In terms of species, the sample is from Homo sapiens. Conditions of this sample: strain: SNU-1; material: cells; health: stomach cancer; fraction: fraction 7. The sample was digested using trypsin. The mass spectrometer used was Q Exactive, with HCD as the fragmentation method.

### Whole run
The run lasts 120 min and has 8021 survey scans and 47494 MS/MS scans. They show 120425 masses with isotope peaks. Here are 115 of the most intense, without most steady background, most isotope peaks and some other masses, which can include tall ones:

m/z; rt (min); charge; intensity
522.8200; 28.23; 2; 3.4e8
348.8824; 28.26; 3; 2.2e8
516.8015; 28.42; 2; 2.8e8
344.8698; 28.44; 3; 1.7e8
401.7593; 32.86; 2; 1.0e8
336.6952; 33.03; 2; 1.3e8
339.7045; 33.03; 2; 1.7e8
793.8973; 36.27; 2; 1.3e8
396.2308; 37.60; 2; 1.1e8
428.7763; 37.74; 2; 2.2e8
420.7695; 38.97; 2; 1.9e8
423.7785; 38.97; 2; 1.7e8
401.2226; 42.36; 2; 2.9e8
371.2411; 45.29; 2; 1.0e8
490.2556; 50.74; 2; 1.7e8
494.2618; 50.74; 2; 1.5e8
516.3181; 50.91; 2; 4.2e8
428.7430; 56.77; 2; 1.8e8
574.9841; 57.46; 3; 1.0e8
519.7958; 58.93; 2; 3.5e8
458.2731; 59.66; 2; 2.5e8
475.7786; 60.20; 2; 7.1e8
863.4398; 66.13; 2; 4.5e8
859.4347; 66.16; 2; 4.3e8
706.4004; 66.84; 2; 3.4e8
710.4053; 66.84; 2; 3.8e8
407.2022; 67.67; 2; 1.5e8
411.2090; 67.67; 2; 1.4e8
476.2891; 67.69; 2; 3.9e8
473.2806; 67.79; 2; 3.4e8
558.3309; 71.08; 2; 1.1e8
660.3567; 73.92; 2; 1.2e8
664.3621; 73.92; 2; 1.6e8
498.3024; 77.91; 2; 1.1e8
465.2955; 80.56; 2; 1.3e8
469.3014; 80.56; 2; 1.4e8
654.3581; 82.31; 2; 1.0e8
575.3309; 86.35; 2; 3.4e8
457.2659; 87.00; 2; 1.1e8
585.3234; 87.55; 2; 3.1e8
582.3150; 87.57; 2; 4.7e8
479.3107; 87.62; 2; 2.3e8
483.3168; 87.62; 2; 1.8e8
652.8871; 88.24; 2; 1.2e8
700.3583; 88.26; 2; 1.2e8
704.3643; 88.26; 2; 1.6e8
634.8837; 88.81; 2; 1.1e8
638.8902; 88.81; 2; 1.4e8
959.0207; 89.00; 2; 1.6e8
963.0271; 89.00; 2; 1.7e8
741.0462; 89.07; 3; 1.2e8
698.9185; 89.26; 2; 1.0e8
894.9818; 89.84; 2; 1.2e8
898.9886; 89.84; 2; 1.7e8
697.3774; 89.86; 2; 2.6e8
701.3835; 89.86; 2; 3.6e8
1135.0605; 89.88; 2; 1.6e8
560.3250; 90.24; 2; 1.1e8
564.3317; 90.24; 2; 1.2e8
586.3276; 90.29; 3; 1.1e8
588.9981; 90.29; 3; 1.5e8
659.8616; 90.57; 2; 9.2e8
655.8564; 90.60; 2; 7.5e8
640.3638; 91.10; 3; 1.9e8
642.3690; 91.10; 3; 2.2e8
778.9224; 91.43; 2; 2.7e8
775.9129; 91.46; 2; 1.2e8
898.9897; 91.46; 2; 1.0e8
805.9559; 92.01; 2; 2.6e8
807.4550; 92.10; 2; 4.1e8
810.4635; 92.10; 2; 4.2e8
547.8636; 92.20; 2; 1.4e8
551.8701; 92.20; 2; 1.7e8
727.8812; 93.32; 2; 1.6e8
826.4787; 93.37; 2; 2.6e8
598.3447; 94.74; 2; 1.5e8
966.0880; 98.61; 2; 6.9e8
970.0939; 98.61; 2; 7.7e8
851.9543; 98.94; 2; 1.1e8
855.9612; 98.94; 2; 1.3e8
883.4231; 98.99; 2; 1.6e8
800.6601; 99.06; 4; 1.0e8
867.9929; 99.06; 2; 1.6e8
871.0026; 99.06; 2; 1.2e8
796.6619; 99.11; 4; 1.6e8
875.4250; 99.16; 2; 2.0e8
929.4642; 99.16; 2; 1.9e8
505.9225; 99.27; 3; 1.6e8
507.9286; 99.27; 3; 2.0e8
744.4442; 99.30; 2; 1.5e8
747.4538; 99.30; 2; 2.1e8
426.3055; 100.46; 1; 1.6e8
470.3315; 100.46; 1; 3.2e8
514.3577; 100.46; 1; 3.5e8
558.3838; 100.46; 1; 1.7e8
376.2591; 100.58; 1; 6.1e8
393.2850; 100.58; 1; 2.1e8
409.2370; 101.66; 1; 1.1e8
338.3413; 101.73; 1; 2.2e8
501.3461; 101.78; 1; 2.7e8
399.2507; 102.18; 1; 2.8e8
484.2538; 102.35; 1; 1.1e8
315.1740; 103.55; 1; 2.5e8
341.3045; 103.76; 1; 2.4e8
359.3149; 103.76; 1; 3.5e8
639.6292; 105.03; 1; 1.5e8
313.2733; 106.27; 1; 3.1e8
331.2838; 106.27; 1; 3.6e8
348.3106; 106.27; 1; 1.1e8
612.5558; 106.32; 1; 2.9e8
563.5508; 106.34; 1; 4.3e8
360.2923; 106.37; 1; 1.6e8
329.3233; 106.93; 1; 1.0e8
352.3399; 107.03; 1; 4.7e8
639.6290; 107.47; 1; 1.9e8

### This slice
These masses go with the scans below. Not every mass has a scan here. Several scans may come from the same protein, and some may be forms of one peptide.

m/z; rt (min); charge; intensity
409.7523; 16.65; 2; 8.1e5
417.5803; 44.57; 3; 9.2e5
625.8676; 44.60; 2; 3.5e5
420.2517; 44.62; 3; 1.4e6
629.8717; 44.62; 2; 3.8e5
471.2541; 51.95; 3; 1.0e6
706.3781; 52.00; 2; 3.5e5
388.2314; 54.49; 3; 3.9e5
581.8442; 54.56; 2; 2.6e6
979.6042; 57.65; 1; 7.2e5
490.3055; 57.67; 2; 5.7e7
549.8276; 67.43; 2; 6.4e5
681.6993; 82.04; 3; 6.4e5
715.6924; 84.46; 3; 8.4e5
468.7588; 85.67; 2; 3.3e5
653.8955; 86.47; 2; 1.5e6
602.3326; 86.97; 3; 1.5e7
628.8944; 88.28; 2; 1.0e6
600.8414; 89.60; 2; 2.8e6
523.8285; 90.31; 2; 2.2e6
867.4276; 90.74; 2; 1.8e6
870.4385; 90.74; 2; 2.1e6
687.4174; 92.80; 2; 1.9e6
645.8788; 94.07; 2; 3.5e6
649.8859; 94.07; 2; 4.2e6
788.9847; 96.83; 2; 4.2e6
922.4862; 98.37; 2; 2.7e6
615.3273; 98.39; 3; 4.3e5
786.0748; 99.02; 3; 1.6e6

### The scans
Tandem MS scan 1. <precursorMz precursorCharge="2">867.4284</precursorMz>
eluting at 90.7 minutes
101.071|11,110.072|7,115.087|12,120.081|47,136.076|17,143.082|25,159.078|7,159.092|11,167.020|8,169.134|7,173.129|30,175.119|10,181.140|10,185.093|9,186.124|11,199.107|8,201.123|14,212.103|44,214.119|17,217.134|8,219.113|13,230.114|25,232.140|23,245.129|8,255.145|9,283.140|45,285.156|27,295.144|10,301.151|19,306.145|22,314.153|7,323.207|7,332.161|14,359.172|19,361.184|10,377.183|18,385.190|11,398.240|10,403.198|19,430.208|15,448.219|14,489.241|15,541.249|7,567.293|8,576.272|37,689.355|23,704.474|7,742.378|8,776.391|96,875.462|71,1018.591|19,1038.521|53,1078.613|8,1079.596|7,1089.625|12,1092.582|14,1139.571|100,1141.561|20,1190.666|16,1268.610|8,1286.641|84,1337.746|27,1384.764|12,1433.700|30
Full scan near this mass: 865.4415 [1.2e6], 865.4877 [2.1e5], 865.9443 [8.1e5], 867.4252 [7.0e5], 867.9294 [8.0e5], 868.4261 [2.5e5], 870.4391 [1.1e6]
Proposed peptide: AASAFFTYVSLSQEGR
P(correct): 99%
From: Cytosolic acyl coenzyme A thioester hydrolase (ACOT7, O00154)
Fragment assignments:
101.071 imm Q
115.087 a2
120.081 imm F
136.076 imm Y
143.082 b2
159.078 int. AS
173.129 int. SL-CO
175.119 y1
201.123 int. SL
212.103 b3-H2O
219.113 int. AF
230.114 b3
232.140 y2
283.140 b4-H2O
295.144 int. FF
301.151 b4
306.145 int. SAF
361.184 y3
377.183 int. ASAF
430.208 b5-H2O
448.219 b5
489.241 y4
576.272 y5
689.355 y6
776.391 y7
875.462 y8
1038.521 y9
1139.571 y10
1286.641 y11
1433.700 y12

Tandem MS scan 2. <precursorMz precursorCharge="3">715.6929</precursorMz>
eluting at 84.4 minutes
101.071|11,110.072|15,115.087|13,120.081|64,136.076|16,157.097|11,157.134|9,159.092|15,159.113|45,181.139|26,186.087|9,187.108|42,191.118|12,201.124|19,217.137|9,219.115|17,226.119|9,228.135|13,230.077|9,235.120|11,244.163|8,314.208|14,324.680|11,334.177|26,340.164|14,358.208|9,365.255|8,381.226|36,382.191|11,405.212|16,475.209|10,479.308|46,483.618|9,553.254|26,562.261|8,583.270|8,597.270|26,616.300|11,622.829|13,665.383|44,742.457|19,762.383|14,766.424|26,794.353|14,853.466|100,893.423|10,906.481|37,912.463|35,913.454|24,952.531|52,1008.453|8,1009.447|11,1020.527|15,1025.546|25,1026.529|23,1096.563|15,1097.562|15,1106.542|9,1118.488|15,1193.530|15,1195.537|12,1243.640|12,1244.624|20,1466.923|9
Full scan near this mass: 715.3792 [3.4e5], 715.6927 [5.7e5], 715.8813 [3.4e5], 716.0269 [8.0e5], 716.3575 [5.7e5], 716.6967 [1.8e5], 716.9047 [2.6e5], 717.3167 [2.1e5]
Proposed peptide: MIHGNPSGVDNAVSTWGGALR[+6.0201]
P(correct): 99%
From: Mevalonate kinase (MVK, Q03426)
Fragment assignments:
110.072 imm H
159.092 imm W
181.139 y1
186.087 int. GGA
217.137 a2
324.680 y6-NH3 2+
365.255 y3
382.191 b3
479.308 y5
553.254 b5
597.270 b12 2+
665.383 y6
766.424 y7
794.353 b8
853.466 y8
893.423 b9
952.531 y9
1008.453 b10
1193.530 b12

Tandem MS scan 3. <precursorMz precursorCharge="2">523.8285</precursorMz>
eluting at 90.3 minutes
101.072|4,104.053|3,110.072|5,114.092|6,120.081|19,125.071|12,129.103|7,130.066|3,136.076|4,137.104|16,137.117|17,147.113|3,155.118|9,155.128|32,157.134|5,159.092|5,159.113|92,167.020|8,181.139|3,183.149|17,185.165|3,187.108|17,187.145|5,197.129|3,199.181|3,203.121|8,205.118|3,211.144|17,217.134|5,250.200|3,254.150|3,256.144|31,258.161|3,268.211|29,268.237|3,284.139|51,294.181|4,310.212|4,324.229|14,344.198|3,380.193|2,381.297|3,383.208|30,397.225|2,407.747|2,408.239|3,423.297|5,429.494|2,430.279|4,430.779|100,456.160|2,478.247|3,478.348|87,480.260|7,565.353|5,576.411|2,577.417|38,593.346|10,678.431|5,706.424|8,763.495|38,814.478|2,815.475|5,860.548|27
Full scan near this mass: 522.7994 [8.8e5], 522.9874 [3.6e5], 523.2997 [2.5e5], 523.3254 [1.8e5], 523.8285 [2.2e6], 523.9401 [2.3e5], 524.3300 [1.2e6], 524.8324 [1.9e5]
Proposed peptide: SVPWVPILK[+8.0142]
P(correct): 99%
From: Sialin (SLC17A5, Q9NRA2)
Fragment assignments:
137.117 y1-H2O
155.128 y1
159.092 imm W
159.113 a2
183.149 int. PI-CO
187.108 b2
197.129 int. VP
211.144 int. PI
250.200 y2-H2O
256.144 int. PW-CO
268.211 y2
284.139 int. PW
310.212 int. VPI
324.229 int. PIL
381.297 y3
383.208 int. VPW
423.297 int. VPIL
430.779 y7 2+
478.348 y4
480.260 int. PWVP
577.417 y5
593.346 int. PWVPI
706.424 int. PWVPIL
763.495 y6
860.548 y7

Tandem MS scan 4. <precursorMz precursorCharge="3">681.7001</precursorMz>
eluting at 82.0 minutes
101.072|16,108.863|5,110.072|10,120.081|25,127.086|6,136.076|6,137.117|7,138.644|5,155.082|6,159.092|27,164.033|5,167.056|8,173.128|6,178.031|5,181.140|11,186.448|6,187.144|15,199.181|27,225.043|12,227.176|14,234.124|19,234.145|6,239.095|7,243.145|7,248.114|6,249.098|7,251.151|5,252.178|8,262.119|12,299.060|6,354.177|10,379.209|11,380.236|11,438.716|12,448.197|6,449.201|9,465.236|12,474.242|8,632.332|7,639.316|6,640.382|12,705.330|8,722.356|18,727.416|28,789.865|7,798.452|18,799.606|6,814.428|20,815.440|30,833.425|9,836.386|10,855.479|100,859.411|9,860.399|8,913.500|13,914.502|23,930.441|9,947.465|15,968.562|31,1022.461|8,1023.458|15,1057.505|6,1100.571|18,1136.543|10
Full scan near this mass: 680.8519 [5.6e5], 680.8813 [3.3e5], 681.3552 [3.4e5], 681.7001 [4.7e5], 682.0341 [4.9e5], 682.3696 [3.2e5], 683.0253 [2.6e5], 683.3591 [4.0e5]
Proposed peptide: QHLGATGGPGAQLGASFLQAR[+6.0201]
P(correct): 99%
From: Ceroid-lipofuscinosis neuronal protein 6 (CLN6, Q9NWW5)
Fragment assignments:
101.072 a1
110.072 imm H
120.081 imm F
127.086 int. GP-CO
155.082 int. GP
181.140 y1
248.114 b2-H2O
249.098 b2-NH3
251.151 int. HL
252.178 y2
354.177 int. PGAQ
379.209 b3
380.236 y3
438.716 b10 2+
465.236 b11-H2O 2+
474.242 b11 2+
640.382 y5
705.330 b8-NH3
722.356 b8
727.416 y6
798.452 y7
855.479 y8
859.411 b10-NH3
930.441 b11-NH3
947.465 b11
968.562 y9
1057.505 b12-H2O

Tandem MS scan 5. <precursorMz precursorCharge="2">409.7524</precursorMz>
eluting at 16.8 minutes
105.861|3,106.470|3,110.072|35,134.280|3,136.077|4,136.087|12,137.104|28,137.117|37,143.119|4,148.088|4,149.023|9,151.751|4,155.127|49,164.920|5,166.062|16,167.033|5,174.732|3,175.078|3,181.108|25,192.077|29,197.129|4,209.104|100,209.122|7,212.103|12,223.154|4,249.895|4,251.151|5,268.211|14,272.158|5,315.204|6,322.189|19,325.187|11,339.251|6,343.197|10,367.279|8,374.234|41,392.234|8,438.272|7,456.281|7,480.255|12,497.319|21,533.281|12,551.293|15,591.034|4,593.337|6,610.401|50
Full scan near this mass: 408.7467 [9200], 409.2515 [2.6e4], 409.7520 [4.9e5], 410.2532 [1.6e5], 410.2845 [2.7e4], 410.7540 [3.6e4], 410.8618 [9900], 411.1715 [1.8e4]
Proposed peptide: AHLGTALK[+8.0142]
P(correct): 99%
From: Small ribosomal subunit protein uS12 (RPS23, P62266)
Fragment assignments:
110.072 imm H
137.117 y1-H2O
155.127 y1
181.108 a2
209.104 b2
223.154 int. HL-CO
251.151 int. HL
268.211 y2
322.189 b3
339.251 y3
343.197 int. LGTA
374.234 y7 2+
480.255 b5
497.319 y5
533.281 b6-H2O
551.293 b6
610.401 y6

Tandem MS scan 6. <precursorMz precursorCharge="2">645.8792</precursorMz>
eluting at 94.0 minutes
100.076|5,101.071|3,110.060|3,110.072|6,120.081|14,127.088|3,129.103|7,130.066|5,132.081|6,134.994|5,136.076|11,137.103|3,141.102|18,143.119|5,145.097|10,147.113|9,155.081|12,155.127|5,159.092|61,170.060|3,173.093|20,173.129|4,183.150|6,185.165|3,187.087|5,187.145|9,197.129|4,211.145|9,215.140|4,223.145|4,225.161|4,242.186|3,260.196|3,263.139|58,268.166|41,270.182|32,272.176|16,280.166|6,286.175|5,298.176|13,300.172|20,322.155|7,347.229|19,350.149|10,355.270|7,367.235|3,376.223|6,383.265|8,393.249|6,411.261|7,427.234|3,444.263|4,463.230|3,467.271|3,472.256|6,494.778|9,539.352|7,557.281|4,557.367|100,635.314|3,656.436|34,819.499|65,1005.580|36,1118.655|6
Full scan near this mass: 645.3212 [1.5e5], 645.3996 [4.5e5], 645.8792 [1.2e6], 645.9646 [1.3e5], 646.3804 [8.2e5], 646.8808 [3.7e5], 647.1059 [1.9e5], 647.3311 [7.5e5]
Proposed peptide: ATLWYVPLSLK
P(correct): 99%
From: Cytosolic acyl coenzyme A thioester hydrolase (ACOT7, O00154)
Fragment assignments:
129.103 y1-H2O
136.076 imm Y
145.097 a2
147.113 y1
155.081 b2-H2O
159.092 imm W
173.093 b2
183.150 int. PL-CO
187.145 int. TL-CO
197.129 int. VP
211.145 int. PL
215.140 int. TL
242.186 y2-H2O
260.196 y2
263.139 int. YV
268.166 b3-H2O
270.182 y5-H2O 2+
272.176 int. LW-CO
280.166 int. PLS-H2O
286.175 b3
298.176 int. PLS
300.172 int. LW
322.155 int. WY-CO
347.229 y3
350.149 int. WY
411.261 int. PLSL
444.263 a4
472.256 b4
494.778 y8-NH3 2+
539.352 y5-H2O
557.367 y5
635.314 b5
656.436 y6
819.499 y7
1005.580 y8
1118.655 y9

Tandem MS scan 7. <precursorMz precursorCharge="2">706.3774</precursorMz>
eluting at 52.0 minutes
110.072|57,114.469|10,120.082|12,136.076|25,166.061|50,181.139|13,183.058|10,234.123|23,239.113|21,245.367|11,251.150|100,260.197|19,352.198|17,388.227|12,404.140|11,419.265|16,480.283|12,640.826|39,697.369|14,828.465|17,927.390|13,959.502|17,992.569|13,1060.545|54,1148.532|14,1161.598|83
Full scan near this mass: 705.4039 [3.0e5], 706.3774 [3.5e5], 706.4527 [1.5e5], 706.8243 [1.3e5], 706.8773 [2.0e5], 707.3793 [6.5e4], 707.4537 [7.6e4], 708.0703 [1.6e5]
Proposed peptide: IHTTMSGYQVLR[+6.0201]
P(correct): 90%
From: Nucleolar protein 6 (NOL6, Q9H6R4)
Fragment assignments:
110.072 imm H
136.076 imm Y
181.139 y1
239.113 int. HT
251.150 b2
352.198 b3
640.826 y11-H2O 2+
697.369 parent-H2O 2+
828.465 y7
959.502 y8
1060.545 y9
1161.598 y10

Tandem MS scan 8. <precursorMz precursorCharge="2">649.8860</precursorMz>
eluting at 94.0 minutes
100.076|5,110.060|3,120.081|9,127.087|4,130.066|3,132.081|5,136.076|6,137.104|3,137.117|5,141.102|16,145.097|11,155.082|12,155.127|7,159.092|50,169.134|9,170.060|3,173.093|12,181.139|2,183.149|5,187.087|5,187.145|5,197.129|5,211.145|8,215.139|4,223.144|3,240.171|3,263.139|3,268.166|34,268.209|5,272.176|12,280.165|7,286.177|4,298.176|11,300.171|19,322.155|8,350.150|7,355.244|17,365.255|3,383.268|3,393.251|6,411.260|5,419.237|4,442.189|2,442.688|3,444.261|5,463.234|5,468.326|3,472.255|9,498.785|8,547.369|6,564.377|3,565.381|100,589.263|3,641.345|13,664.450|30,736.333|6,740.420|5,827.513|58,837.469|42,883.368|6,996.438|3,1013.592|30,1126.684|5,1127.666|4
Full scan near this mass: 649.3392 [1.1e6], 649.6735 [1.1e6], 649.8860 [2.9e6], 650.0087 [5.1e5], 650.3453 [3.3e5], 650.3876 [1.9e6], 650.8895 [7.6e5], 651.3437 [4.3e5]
Compared with scan 6, the neutral mass is about 8.01 Da heavier. The peaks in common include that scan's b2, b3 and b4. Shifted by that mass: that scan's y1 to 155.127, y2 to 268.209, y3 to 355.244, y5 to 565.381, y6 to 664.450.
Proposed peptide: ATLWYVPLSLK[+8.0142]
P(correct): 99%
From: Cytosolic acyl coenzyme A thioester hydrolase (ACOT7, O00154)
Fragment assignments:
136.076 imm Y
137.117 y1-H2O
145.097 a2
155.082 b2-H2O
155.127 y1
159.092 imm W
169.134 int. VP-CO
173.093 b2
183.149 int. PL-CO
187.145 int. TL-CO
197.129 int. VP
211.145 int. PL
215.139 int. TL
263.139 int. YV
268.166 b3-H2O
268.209 y2
272.176 int. LW-CO
280.165 int. PLS-H2O
286.177 b3
298.176 int. PLS
300.171 int. LW
322.155 int. WY-CO
350.150 int. WY
355.244 y3
411.260 int. PLSL
444.261 a4
463.234 int. LWY
468.326 y4
472.255 b4
498.785 y8-NH3 2+
547.369 y5-H2O
565.381 y5
664.450 y6
827.513 y7
1013.592 y8
1126.684 y9

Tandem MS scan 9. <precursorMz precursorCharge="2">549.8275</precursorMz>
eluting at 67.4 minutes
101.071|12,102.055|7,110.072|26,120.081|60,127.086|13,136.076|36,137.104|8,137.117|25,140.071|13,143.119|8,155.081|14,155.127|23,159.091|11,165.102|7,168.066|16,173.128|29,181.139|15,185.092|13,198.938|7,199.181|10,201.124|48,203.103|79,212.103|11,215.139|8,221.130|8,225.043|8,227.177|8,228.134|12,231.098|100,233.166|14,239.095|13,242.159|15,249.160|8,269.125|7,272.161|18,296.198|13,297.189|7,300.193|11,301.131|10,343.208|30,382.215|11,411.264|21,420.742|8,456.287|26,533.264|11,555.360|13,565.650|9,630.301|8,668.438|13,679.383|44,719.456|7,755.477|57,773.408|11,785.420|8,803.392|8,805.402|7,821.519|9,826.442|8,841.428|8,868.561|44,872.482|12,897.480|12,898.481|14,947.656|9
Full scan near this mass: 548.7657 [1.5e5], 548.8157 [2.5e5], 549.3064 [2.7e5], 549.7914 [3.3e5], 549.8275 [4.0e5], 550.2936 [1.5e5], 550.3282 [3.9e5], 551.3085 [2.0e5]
Proposed peptide: TEISLVLTSK[+8.0142]
P(correct): 99%
From: Ras GTPase-activating-like protein IQGAP2 (IQGAP2, Q13576)
Fragment assignments:
102.055 imm E
137.117 y1-H2O
155.127 y1
203.103 a2
231.098 b2
242.159 y2
300.193 int. SLV
343.208 y3
456.287 y4
555.360 y5
668.438 y6
755.477 y7
868.561 y8

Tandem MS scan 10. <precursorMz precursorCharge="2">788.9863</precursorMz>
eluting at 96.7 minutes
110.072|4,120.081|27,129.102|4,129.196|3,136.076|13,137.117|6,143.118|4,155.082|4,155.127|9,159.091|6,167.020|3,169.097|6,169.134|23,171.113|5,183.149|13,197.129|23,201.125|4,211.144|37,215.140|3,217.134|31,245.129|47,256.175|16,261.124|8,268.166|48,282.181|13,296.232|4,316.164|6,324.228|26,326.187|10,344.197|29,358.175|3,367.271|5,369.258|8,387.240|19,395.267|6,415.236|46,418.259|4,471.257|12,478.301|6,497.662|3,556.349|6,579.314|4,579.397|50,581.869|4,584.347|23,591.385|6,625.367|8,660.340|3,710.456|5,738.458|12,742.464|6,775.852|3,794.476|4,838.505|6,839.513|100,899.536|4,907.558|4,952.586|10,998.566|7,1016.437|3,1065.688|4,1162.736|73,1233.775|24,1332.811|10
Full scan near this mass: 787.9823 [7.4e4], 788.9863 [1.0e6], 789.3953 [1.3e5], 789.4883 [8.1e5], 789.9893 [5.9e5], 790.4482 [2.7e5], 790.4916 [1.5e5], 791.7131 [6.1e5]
Proposed peptide: FPVAPLIPYPLITK[+8.0142]
P(correct): 99%
From: RNA-binding protein 25 (RBM25, P49756)
Fragment assignments:
120.081 imm F
136.076 imm Y
137.117 y1-H2O
143.118 int. VA-CO
155.127 y1
169.097 int. AP
169.134 int. PV-CO
171.113 int. VA
183.149 int. PL-CO
197.129 int. PV
211.144 int. PL
215.140 int. IT
217.134 a2
245.129 b2
256.175 y2
261.124 int. PY
268.166 int. PVA
282.181 int. APL
324.228 int. PLI
326.187 b3-H2O
344.197 b3
358.175 int. PYP
369.258 y3
387.240 a4
395.267 int. APLI
415.236 b4
471.257 int. IPYP
478.301 int. PVAPL
579.397 y5
581.869 y10 2+
584.347 int. PLIPY
591.385 int. PVAPLI
625.367 b6
710.456 a7
738.458 b7
742.464 y6
839.513 y7
952.586 y8
998.566 b9
1065.688 y9
1162.736 y10
1233.775 y11

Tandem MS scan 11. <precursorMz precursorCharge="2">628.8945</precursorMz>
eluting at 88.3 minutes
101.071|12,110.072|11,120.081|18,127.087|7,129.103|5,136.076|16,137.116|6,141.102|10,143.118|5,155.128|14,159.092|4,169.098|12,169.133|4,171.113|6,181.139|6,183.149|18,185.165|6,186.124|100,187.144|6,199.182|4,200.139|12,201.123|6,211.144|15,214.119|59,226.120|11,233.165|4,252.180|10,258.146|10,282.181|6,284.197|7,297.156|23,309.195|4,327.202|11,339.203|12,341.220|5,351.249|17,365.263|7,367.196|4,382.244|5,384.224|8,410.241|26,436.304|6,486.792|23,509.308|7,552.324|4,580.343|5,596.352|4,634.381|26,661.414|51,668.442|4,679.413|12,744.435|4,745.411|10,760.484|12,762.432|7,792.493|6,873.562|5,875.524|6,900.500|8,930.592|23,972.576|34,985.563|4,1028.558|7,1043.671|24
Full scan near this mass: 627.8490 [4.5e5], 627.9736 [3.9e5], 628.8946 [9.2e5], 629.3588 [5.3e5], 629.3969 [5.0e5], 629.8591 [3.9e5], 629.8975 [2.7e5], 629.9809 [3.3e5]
Proposed peptide: NVLGLVPQALPK[+8.0142]
P(correct): 99%
From: Zinc finger protein 687 (ZNF687, Q8N1G0)
Fragment assignments:
101.071 imm Q
137.116 y1-H2O
143.118 int. LG-CO
155.128 y1
171.113 int. LG
183.149 int. LP-CO
186.124 a2
211.144 int. LP
214.119 b2
226.120 int. PQ
252.180 y2
282.181 int. ALP
284.197 int. LGL
297.156 int. PQA
309.195 b3-H2O
327.202 b3
365.263 y3
367.196 b4-NH3
384.224 b4
410.241 int. PQAL
436.304 y4
661.414 y6
760.484 y7
873.562 y8
930.592 y9
1043.671 y10

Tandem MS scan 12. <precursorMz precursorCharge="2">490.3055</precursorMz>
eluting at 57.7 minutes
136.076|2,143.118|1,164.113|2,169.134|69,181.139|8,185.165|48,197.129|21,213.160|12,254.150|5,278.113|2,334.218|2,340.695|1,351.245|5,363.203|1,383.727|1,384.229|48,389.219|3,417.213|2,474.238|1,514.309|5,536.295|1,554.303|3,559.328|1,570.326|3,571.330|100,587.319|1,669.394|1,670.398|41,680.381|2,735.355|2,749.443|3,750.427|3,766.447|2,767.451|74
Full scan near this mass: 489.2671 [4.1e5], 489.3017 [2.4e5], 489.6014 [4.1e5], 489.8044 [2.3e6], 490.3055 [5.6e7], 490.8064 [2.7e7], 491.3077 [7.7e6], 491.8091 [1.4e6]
Proposed peptide: LVPVGYGIR[+6.0201]
P(correct): 99%
From: Elongation factor 1-delta (EEF1D, P29692)
Fragment assignments:
136.076 imm Y
164.113 y1-NH3
169.134 int. VP-CO
181.139 y1
185.165 a2
197.129 int. VP
213.160 b2
254.150 int. PVG
278.113 int. GYG
334.218 y3-NH3
351.245 y3
384.229 y7 2+
417.213 int. PVGY
474.238 int. PVGYG
514.309 y4
554.303 y5-NH3
571.330 y5
587.319 int. PVGYGI
670.398 y6
750.427 y7-NH3
767.451 y7

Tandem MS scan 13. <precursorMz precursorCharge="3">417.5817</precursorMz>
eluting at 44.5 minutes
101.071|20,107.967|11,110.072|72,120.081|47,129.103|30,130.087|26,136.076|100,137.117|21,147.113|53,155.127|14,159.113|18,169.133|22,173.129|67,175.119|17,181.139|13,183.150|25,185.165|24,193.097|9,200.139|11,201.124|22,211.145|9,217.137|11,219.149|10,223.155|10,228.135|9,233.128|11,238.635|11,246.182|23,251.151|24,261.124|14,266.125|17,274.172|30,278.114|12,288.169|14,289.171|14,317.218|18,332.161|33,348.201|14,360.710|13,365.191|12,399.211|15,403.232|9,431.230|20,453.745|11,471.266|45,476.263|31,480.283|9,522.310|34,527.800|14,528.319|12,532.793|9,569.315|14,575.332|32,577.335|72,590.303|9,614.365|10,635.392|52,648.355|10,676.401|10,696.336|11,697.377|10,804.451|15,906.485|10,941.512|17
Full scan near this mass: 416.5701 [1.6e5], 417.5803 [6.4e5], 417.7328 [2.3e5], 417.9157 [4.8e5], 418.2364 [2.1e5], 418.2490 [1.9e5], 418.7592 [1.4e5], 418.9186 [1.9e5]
Proposed peptide: VPLHQVPYAVK
P(correct): 99%
From: Nucleolar protein 6 (NOL6, Q9H6R4)
Fragment assignments:
101.071 imm Q
110.072 imm H
129.103 y1-H2O
130.087 y1-NH3
136.076 imm Y
147.113 y1
159.113 y3 2+
169.133 a2
183.150 int. PL-CO
200.139 int. QV-CO
211.145 int. PL
223.155 int. LH-CO
228.135 int. QV
233.128 int. PY-CO
246.182 y2
251.151 int. LH
261.124 int. PY
266.125 int. HQ
288.169 b5 2+
289.171 y5 2+
317.218 y3
332.161 int. PYA
348.201 int. PLH
365.191 int. HQV
431.230 int. VPYA
471.266 y8 2+
476.263 int. PLHQ
480.283 y4
527.800 y9 2+
575.332 b5
577.335 y5
676.401 y6
804.451 y7
941.512 y8

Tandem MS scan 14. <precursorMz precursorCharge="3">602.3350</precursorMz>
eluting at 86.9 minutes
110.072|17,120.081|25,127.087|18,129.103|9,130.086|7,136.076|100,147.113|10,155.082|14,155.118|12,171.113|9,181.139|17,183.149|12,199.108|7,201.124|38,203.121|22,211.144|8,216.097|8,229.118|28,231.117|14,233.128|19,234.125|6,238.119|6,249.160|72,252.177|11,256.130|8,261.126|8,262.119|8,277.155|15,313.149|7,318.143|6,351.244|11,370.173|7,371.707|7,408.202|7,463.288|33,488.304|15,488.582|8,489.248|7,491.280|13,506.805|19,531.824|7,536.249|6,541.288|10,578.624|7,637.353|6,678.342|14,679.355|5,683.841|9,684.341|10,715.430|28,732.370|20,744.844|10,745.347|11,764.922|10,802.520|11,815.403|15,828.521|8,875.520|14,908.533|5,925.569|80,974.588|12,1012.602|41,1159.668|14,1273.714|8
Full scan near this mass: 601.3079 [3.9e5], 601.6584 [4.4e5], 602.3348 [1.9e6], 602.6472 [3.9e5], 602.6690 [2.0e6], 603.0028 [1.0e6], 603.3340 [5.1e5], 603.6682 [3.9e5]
Proposed peptide: LYGPTNFSPIINHVAR[+6.0201]
P(correct): 99%
From: Copine-3 (CPNE3, O75131)
Fragment assignments:
110.072 imm H
120.081 imm F
127.087 int. GP-CO
136.076 imm Y
155.082 int. GP
171.113 int. VA
181.139 y1
183.149 int. PI-CO
199.108 int. PT
211.144 int. PI
216.097 int. TN
234.125 int. NF-CO
238.119 int. GPT-H2O
249.160 a2
252.177 y2
256.130 int. GPT
262.119 int. NF
277.155 b2
313.149 int. PTN
318.143 int. YGP
351.244 y3
370.173 int. GPTN
463.288 y8 2+
488.304 y4
491.280 y13 3+
506.805 y9 2+
715.430 y6
764.922 y14 2+
828.521 y7
908.533 y8-NH3
925.569 y8
1012.602 y9
1159.668 y10
1273.714 y11

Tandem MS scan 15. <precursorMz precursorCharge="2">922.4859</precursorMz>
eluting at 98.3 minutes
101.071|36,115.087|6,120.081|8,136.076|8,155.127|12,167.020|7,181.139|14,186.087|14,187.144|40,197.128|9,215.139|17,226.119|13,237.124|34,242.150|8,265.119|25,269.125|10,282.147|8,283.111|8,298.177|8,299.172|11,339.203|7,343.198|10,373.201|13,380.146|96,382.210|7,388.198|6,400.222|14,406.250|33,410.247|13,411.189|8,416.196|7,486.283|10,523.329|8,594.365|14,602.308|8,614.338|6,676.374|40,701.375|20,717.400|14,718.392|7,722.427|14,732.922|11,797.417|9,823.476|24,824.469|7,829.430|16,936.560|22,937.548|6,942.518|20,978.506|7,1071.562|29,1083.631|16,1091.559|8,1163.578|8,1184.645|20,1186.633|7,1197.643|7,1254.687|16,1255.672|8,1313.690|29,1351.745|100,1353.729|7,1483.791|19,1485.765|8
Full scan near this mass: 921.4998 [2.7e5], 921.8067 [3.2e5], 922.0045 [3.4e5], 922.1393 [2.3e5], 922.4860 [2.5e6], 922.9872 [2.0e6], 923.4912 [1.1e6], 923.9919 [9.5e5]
Proposed peptide: TYDLPGNFLTQALTQR[+6.0201]
P(correct): 99%
From: E3 UFM1-protein ligase 1 (UFL1, O94874)
Fragment assignments:
101.071 imm Q
120.081 imm F
136.076 imm Y
181.139 y1
187.144 int. LT-CO
197.128 int. LT-H2O
215.139 int. LT
237.124 a2
265.119 b2
269.125 int. PGN
343.198 int. LTQ
380.146 b3
382.210 int. LPGN
410.247 y3
416.196 int. PGNF
523.329 y4
594.365 y5
676.374 y12 2+
722.427 y6
732.922 y13 2+
823.476 y7
936.560 y8
1083.631 y9
1254.687 y11
1351.745 y12

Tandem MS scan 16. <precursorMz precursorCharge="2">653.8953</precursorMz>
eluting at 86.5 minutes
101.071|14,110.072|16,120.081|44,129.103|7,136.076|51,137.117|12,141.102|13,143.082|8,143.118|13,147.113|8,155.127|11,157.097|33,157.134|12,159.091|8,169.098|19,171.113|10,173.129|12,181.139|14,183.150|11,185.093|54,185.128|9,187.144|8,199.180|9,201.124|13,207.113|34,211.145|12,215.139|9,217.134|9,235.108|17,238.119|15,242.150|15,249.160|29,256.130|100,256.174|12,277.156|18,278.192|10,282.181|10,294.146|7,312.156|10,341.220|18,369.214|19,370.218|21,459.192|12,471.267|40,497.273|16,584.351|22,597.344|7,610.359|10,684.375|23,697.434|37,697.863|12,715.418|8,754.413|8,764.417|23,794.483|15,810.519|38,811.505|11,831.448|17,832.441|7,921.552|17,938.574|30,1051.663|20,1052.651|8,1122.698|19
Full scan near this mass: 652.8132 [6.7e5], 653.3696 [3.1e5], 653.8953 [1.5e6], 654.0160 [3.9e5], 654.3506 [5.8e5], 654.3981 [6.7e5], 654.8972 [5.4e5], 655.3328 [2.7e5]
Proposed peptide: SPALQILLTNTK[+8.0142]
P(correct): 99%
From: Mevalonate kinase (MVK, Q03426)
Fragment assignments:
101.071 imm Q
137.117 y1-H2O
141.102 int. PA-CO
155.127 y1
157.097 a2
157.134 int. AL-CO
169.098 int. PA
185.093 b2
185.128 int. AL
187.144 int. LT-CO
215.139 int. LT
238.119 b3-H2O
242.150 int. LQ
256.130 b3
256.174 y2
282.181 int. PAL
341.220 a4
369.214 b4
370.218 y3
471.267 y4
497.273 b5
584.351 y5
610.359 b6
697.434 y6
810.519 y7
921.552 y8-NH3
938.574 y8
1051.663 y9
1122.698 y10

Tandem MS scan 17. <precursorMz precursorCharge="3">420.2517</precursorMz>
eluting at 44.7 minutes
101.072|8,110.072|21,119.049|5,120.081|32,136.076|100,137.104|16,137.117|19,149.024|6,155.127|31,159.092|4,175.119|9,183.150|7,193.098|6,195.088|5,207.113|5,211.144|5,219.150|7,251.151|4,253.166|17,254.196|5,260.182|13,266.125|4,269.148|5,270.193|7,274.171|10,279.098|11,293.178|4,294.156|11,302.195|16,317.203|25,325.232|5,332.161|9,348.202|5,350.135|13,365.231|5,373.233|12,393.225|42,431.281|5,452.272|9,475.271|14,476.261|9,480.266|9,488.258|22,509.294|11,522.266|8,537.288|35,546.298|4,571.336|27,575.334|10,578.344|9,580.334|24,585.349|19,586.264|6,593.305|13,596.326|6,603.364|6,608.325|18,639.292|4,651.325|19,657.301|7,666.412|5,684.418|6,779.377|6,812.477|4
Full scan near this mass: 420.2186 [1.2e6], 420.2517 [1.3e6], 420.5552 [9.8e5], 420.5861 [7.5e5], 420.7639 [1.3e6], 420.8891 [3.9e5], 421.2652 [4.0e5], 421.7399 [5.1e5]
Compared with scan 13, this peptide measures about 8.01 Da heavier. The peaks in common include that scan's b5. Shifted by that mass, divided by the ion's charge: scan 13's y1 to 155.127, y2 to 254.196, y3 to 325.232, y5 to 585.349, y5 2+ to 293.178.
Proposed peptide: VPLHQVPYAVK[+8.0142]
P(correct): 99%
From: Nucleolar protein 6 (NOL6, Q9H6R4)
Fragment assignments:
101.072 imm Q
110.072 imm H
136.076 imm Y
137.117 y1-H2O
155.127 y1
254.196 y2
293.178 y5 2+
325.232 y3
332.161 int. PYA
348.202 int. PLH
475.271 y8 2+
476.261 int. PLHQ
575.334 b5
580.334 y10 2+
585.349 y5
684.418 y6
812.477 y7

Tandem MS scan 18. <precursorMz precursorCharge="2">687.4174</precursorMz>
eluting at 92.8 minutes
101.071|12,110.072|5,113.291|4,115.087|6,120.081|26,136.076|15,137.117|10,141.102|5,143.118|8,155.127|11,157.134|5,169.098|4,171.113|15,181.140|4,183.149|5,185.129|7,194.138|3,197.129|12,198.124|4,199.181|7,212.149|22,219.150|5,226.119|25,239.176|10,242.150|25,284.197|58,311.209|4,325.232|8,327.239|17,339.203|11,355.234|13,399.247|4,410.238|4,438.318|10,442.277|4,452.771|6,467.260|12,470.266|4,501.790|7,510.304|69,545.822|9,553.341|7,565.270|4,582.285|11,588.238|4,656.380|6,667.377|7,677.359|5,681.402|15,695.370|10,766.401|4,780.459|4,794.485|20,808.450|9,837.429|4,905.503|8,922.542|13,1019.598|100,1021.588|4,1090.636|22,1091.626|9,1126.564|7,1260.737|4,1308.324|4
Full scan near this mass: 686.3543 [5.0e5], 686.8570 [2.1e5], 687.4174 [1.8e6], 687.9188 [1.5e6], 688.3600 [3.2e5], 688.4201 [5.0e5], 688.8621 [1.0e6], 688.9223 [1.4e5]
Proposed peptide: LGIAPQIQDLLGK[+8.0142]
P(correct): 99%
From: Ras GTPase-activating-like protein IQGAP2 (IQGAP2, Q13576)
Fragment assignments:
101.071 imm Q
137.117 y1-H2O
141.102 int. AP-CO
143.118 a2
155.127 y1
157.134 int. IA-CO
169.098 int. AP
171.113 b2
185.129 int. IA
194.138 y2-H2O
198.124 int. PQ-CO
212.149 y2
226.119 int. PQ
242.150 int. QI
284.197 b3
325.232 y3
327.239 a4
339.203 int. PQI
355.234 b4
410.238 int. IAPQ
438.318 y4
452.771 y8-H2O 2+
467.260 int. PQIQ
501.790 y9-NH3 2+
510.304 y9 2+
545.822 y10 2+
553.341 y5
582.285 int. PQIQD
681.402 y6
695.370 int. PQIQDL
794.485 y7
922.542 y8
1019.598 y9
1090.636 y10
1260.737 y12

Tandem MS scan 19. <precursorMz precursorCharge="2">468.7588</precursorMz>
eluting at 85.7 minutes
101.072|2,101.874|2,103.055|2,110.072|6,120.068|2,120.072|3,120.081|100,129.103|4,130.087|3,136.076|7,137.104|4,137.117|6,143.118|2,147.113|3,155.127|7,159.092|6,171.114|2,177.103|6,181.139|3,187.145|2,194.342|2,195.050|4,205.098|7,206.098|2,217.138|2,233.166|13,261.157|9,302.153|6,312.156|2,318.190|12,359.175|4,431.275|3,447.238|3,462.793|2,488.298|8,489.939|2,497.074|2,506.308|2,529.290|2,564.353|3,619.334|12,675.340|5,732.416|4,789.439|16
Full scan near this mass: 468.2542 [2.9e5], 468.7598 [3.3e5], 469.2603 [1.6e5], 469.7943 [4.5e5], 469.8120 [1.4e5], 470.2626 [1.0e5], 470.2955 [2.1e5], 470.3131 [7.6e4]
Proposed peptide: FGIMGLYK[+8.0142]
P(correct): 99%
From: Peroxisomal membrane protein PMP34 (SLC25A17, O43808)
Fragment assignments:
120.081 imm F
136.076 imm Y
137.117 y1-H2O
143.118 int. GI-CO
155.127 y1
171.114 int. GI
177.103 a2
205.098 b2
302.153 int. GIM
318.190 y2
359.175 int. GIMG
431.275 y3
488.298 y4
619.334 b6
732.416 y6
789.439 y7

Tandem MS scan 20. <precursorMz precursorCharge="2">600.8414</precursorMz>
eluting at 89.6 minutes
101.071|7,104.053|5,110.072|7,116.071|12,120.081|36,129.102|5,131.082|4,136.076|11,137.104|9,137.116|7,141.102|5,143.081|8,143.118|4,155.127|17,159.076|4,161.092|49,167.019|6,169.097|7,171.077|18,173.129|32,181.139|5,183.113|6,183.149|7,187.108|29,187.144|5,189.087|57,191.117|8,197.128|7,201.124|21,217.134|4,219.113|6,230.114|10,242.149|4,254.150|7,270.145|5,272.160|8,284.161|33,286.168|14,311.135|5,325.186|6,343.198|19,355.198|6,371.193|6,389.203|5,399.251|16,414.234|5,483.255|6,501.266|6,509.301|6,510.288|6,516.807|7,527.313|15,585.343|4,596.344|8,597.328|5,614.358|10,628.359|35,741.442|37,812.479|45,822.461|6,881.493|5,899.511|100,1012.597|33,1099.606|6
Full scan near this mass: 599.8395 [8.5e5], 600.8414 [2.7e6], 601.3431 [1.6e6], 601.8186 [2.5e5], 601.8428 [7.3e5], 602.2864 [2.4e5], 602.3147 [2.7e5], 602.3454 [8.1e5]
Proposed peptide: TSLSALTQLMK[+8.0142]
P(correct): 99%
From: Syntaxin-binding protein 3 (STXBP3, O00186)
Fragment assignments:
101.071 imm Q
104.053 imm M
131.082 int. SA-CO
137.116 y1-H2O
155.127 y1
159.076 int. SA
161.092 a2
171.077 b2-H2O
173.129 int. SL-CO
183.113 int. SL-H2O
189.087 b2
201.124 int. SL
230.114 int. TQ
242.149 int. QL
254.150 int. LSA-H2O
272.160 int. LSA
284.161 b3-H2O
286.168 y2
325.186 int. LTQ-H2O
343.198 int. LTQ
371.193 b4-H2O
389.203 b4
399.251 y3
414.234 int. ALTQ
509.301 y4-H2O
510.288 y4-NH3
527.313 y4
628.359 y5
741.442 y6
812.479 y7
881.493 y8-H2O
899.511 y8
1012.597 y9

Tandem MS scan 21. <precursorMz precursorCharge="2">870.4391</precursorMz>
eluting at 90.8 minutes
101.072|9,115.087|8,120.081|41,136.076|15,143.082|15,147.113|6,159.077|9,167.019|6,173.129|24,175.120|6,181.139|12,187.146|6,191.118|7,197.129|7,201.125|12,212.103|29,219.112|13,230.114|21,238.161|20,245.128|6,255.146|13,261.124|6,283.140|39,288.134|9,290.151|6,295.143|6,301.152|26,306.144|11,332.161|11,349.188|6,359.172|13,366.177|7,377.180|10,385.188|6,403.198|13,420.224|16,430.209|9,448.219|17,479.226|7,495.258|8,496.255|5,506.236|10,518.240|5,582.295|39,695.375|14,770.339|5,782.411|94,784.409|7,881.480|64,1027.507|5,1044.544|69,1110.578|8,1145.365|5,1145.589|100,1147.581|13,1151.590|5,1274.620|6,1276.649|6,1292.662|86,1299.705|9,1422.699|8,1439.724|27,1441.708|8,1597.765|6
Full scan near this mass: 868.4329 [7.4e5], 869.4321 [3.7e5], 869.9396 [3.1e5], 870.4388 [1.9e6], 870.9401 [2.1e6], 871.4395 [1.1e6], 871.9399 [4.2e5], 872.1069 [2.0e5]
Compared with scan 1, the neutral mass is about 6.02 Da heavier. Recurring here: that scan's b2, b3, b4 and b5. Shifted by that mass: that scan's y1 to 181.139, y2 to 238.161, y4 to 495.258, y5 to 582.295, y6 to 695.375.
Proposed peptide: AASAFFTYVSLSQEGR[+6.0201]
P(correct): 99%
From: Cytosolic acyl coenzyme A thioester hydrolase (ACOT7, O00154)
Fragment assignments:
101.072 imm Q
115.087 a2
120.081 imm F
136.076 imm Y
143.082 b2
159.077 int. AS
173.129 int. SL-CO
181.139 y1
191.118 int. AF-CO
201.125 int. SL
212.103 b3-H2O
219.112 int. AF
230.114 b3
238.161 y2
283.140 b4-H2O
288.134 int. SAF-H2O
295.143 int. FF
301.152 b4
306.144 int. SAF
377.180 int. ASAF
420.224 a5
430.209 b5-H2O
448.219 b5
495.258 y4
582.295 y5
695.375 y6
782.411 y7
881.480 y8
1044.544 y9
1145.589 y10
1292.662 y11
1422.699 y12-NH3
1439.724 y12

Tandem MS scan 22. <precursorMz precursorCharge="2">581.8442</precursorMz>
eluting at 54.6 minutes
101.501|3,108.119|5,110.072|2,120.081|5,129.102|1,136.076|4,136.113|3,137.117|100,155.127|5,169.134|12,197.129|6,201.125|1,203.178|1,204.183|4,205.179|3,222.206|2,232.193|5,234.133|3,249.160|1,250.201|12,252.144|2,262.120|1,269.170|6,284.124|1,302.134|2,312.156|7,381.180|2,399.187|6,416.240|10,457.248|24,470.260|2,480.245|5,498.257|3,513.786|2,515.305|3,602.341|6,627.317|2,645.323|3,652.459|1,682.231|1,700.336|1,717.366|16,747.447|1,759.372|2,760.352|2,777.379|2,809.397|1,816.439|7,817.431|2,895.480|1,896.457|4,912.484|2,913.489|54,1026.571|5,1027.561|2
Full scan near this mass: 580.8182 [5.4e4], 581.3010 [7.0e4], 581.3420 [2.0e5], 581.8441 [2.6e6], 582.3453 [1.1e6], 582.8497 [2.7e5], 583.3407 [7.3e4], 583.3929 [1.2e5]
Proposed peptide: K[+8.0142]LPVDSVFNK[+8.0142]
P(correct): 99%
From: RNA-binding protein 25 (RBM25, P49756)
Fragment assignments:
120.081 imm F
137.117 y1-H2O
155.127 y1
169.134 int. PV-CO
197.129 int. PV
222.206 a2
232.193 b2-H2O
250.201 b2
252.144 y2-NH3
262.120 int. FN
269.170 y2
284.124 int. VDS-H2O
302.134 int. VDS
312.156 int. PVD
399.187 int. PVDS
416.240 y3
457.248 y8 2+
498.257 int. PVDSV
513.786 y9 2+
515.305 y4
602.341 y5
645.323 int. PVDSVF
700.336 y6-NH3
717.366 y6
747.447 b7
816.439 y7
895.480 y8-H2O
896.457 y8-NH3
913.489 y8
1026.571 y9

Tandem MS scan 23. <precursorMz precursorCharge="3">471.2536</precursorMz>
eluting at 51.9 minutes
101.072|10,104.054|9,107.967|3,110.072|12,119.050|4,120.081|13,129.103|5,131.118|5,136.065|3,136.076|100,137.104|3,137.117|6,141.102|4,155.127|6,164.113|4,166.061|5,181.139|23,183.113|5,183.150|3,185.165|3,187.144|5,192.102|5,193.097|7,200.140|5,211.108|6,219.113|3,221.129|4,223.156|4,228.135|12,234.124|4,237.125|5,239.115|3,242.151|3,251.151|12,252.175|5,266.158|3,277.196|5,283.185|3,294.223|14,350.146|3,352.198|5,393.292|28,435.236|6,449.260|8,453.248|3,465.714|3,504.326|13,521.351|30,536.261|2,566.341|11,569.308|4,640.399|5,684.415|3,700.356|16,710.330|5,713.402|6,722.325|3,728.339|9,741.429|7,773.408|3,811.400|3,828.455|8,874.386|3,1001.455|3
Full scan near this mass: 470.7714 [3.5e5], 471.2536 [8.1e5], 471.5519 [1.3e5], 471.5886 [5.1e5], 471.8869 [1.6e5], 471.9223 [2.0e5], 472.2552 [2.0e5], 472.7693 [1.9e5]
The same neutral mass as scan 7, at another charge and at about the same time. Shared peaks include scan 7's b2, b3 and y1.
Proposed peptide: IHTTMSGYQVLR[+6.0201]
P(correct): 99%
From: Nucleolar protein 6 (NOL6, Q9H6R4)
Fragment assignments:
101.072 imm Q
104.054 imm M
110.072 imm H
136.076 imm Y
164.113 y1-NH3
181.139 y1
200.140 int. QV-CO
223.156 a2
228.135 int. QV
239.115 int. HT
251.151 b2
277.196 y2-NH3
294.223 y2
352.198 b3
393.292 y3
435.236 b4-H2O
453.248 b4
504.326 y4-NH3
521.351 y4
684.415 y5
710.330 b7-H2O
728.339 b7
741.429 y6
1001.455 b9-H2O

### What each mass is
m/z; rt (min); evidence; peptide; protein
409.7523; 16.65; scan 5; AHLGTALK[+8.0142]; RPS23
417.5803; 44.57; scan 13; VPLHQVPYAVK; NOL6
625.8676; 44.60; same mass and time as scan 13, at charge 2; VPLHQVPYAVK; NOL6
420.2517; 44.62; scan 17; VPLHQVPYAVK[+8.0142]; NOL6
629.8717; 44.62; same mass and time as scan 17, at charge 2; VPLHQVPYAVK[+8.0142]; NOL6
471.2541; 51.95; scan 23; IHTTMSGYQVLR[+6.0201]; NOL6
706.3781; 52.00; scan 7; IHTTMSGYQVLR[+6.0201]; NOL6
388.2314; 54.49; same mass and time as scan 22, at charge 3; K[+8.0142]LPVDSVFNK[+8.0142]; RBM25
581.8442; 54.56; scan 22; K[+8.0142]LPVDSVFNK[+8.0142]; RBM25
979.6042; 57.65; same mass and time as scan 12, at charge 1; LVPVGYGIR[+6.0201]; EEF1D
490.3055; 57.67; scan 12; LVPVGYGIR[+6.0201]; EEF1D
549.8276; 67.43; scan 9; TEISLVLTSK[+8.0142]; IQGAP2
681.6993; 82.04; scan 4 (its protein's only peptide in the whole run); QHLGATGGPGAQLGASFLQAR[+6.0201]; CLN6 (rests on one peptide)
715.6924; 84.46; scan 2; MIHGNPSGVDNAVSTWGGALR[+6.0201]; MVK
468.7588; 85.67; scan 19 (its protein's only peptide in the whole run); FGIMGLYK[+8.0142]; SLC25A17 (rests on one peptide)
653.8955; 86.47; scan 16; SPALQILLTNTK[+8.0142]; MVK
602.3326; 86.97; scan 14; LYGPTNFSPIINHVAR[+6.0201]; CPNE3
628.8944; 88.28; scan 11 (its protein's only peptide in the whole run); NVLGLVPQALPK[+8.0142]; ZNF687 (rests on one peptide)
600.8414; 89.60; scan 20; TSLSALTQLMK[+8.0142]; STXBP3
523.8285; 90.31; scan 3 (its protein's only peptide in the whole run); SVPWVPILK[+8.0142]; SLC17A5 (rests on one peptide)
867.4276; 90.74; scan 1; AASAFFTYVSLSQEGR; ACOT7
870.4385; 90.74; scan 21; AASAFFTYVSLSQEGR[+6.0201]; ACOT7
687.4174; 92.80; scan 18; LGIAPQIQDLLGK[+8.0142]; IQGAP2
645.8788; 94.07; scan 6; ATLWYVPLSLK; ACOT7
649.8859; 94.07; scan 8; ATLWYVPLSLK[+8.0142]; ACOT7
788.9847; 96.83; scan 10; FPVAPLIPYPLITK[+8.0142]; RBM25
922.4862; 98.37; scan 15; TYDLPGNFLTQALTQR[+6.0201]; UFL1
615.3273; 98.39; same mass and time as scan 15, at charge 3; TYDLPGNFLTQALTQR[+6.0201]; UFL1
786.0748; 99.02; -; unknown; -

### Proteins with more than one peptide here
- Scans 1, 6, 8 and 21: 2 peptides of Cytosolic acyl coenzyme A thioester hydrolase (ACOT7, O00154). These scans cover residues 158-168 and 325-340 of its 380 residues.
- Scans 2 and 16: 2 peptides of Mevalonate kinase (MVK, Q03426). These scans cover residues 195-215 and 227-238 of its 396 residues.
- Scans 7, 13, 17 and 23: 2 peptides of Nucleolar protein 6 (NOL6, Q9H6R4). These scans cover residues 139-149 and 365-376 of its 1146 residues.
- Scans 9 and 18: 2 peptides of Ras GTPase-activating-like protein IQGAP2 (IQGAP2, Q13576). These scans cover residues 159-171 and 1276-1285 of its 1575 residues.
- Scans 10 and 22: 2 peptides of RNA-binding protein 25 (RBM25, P49756). These scans cover residues 248-261 and 688-697 of its 843 residues.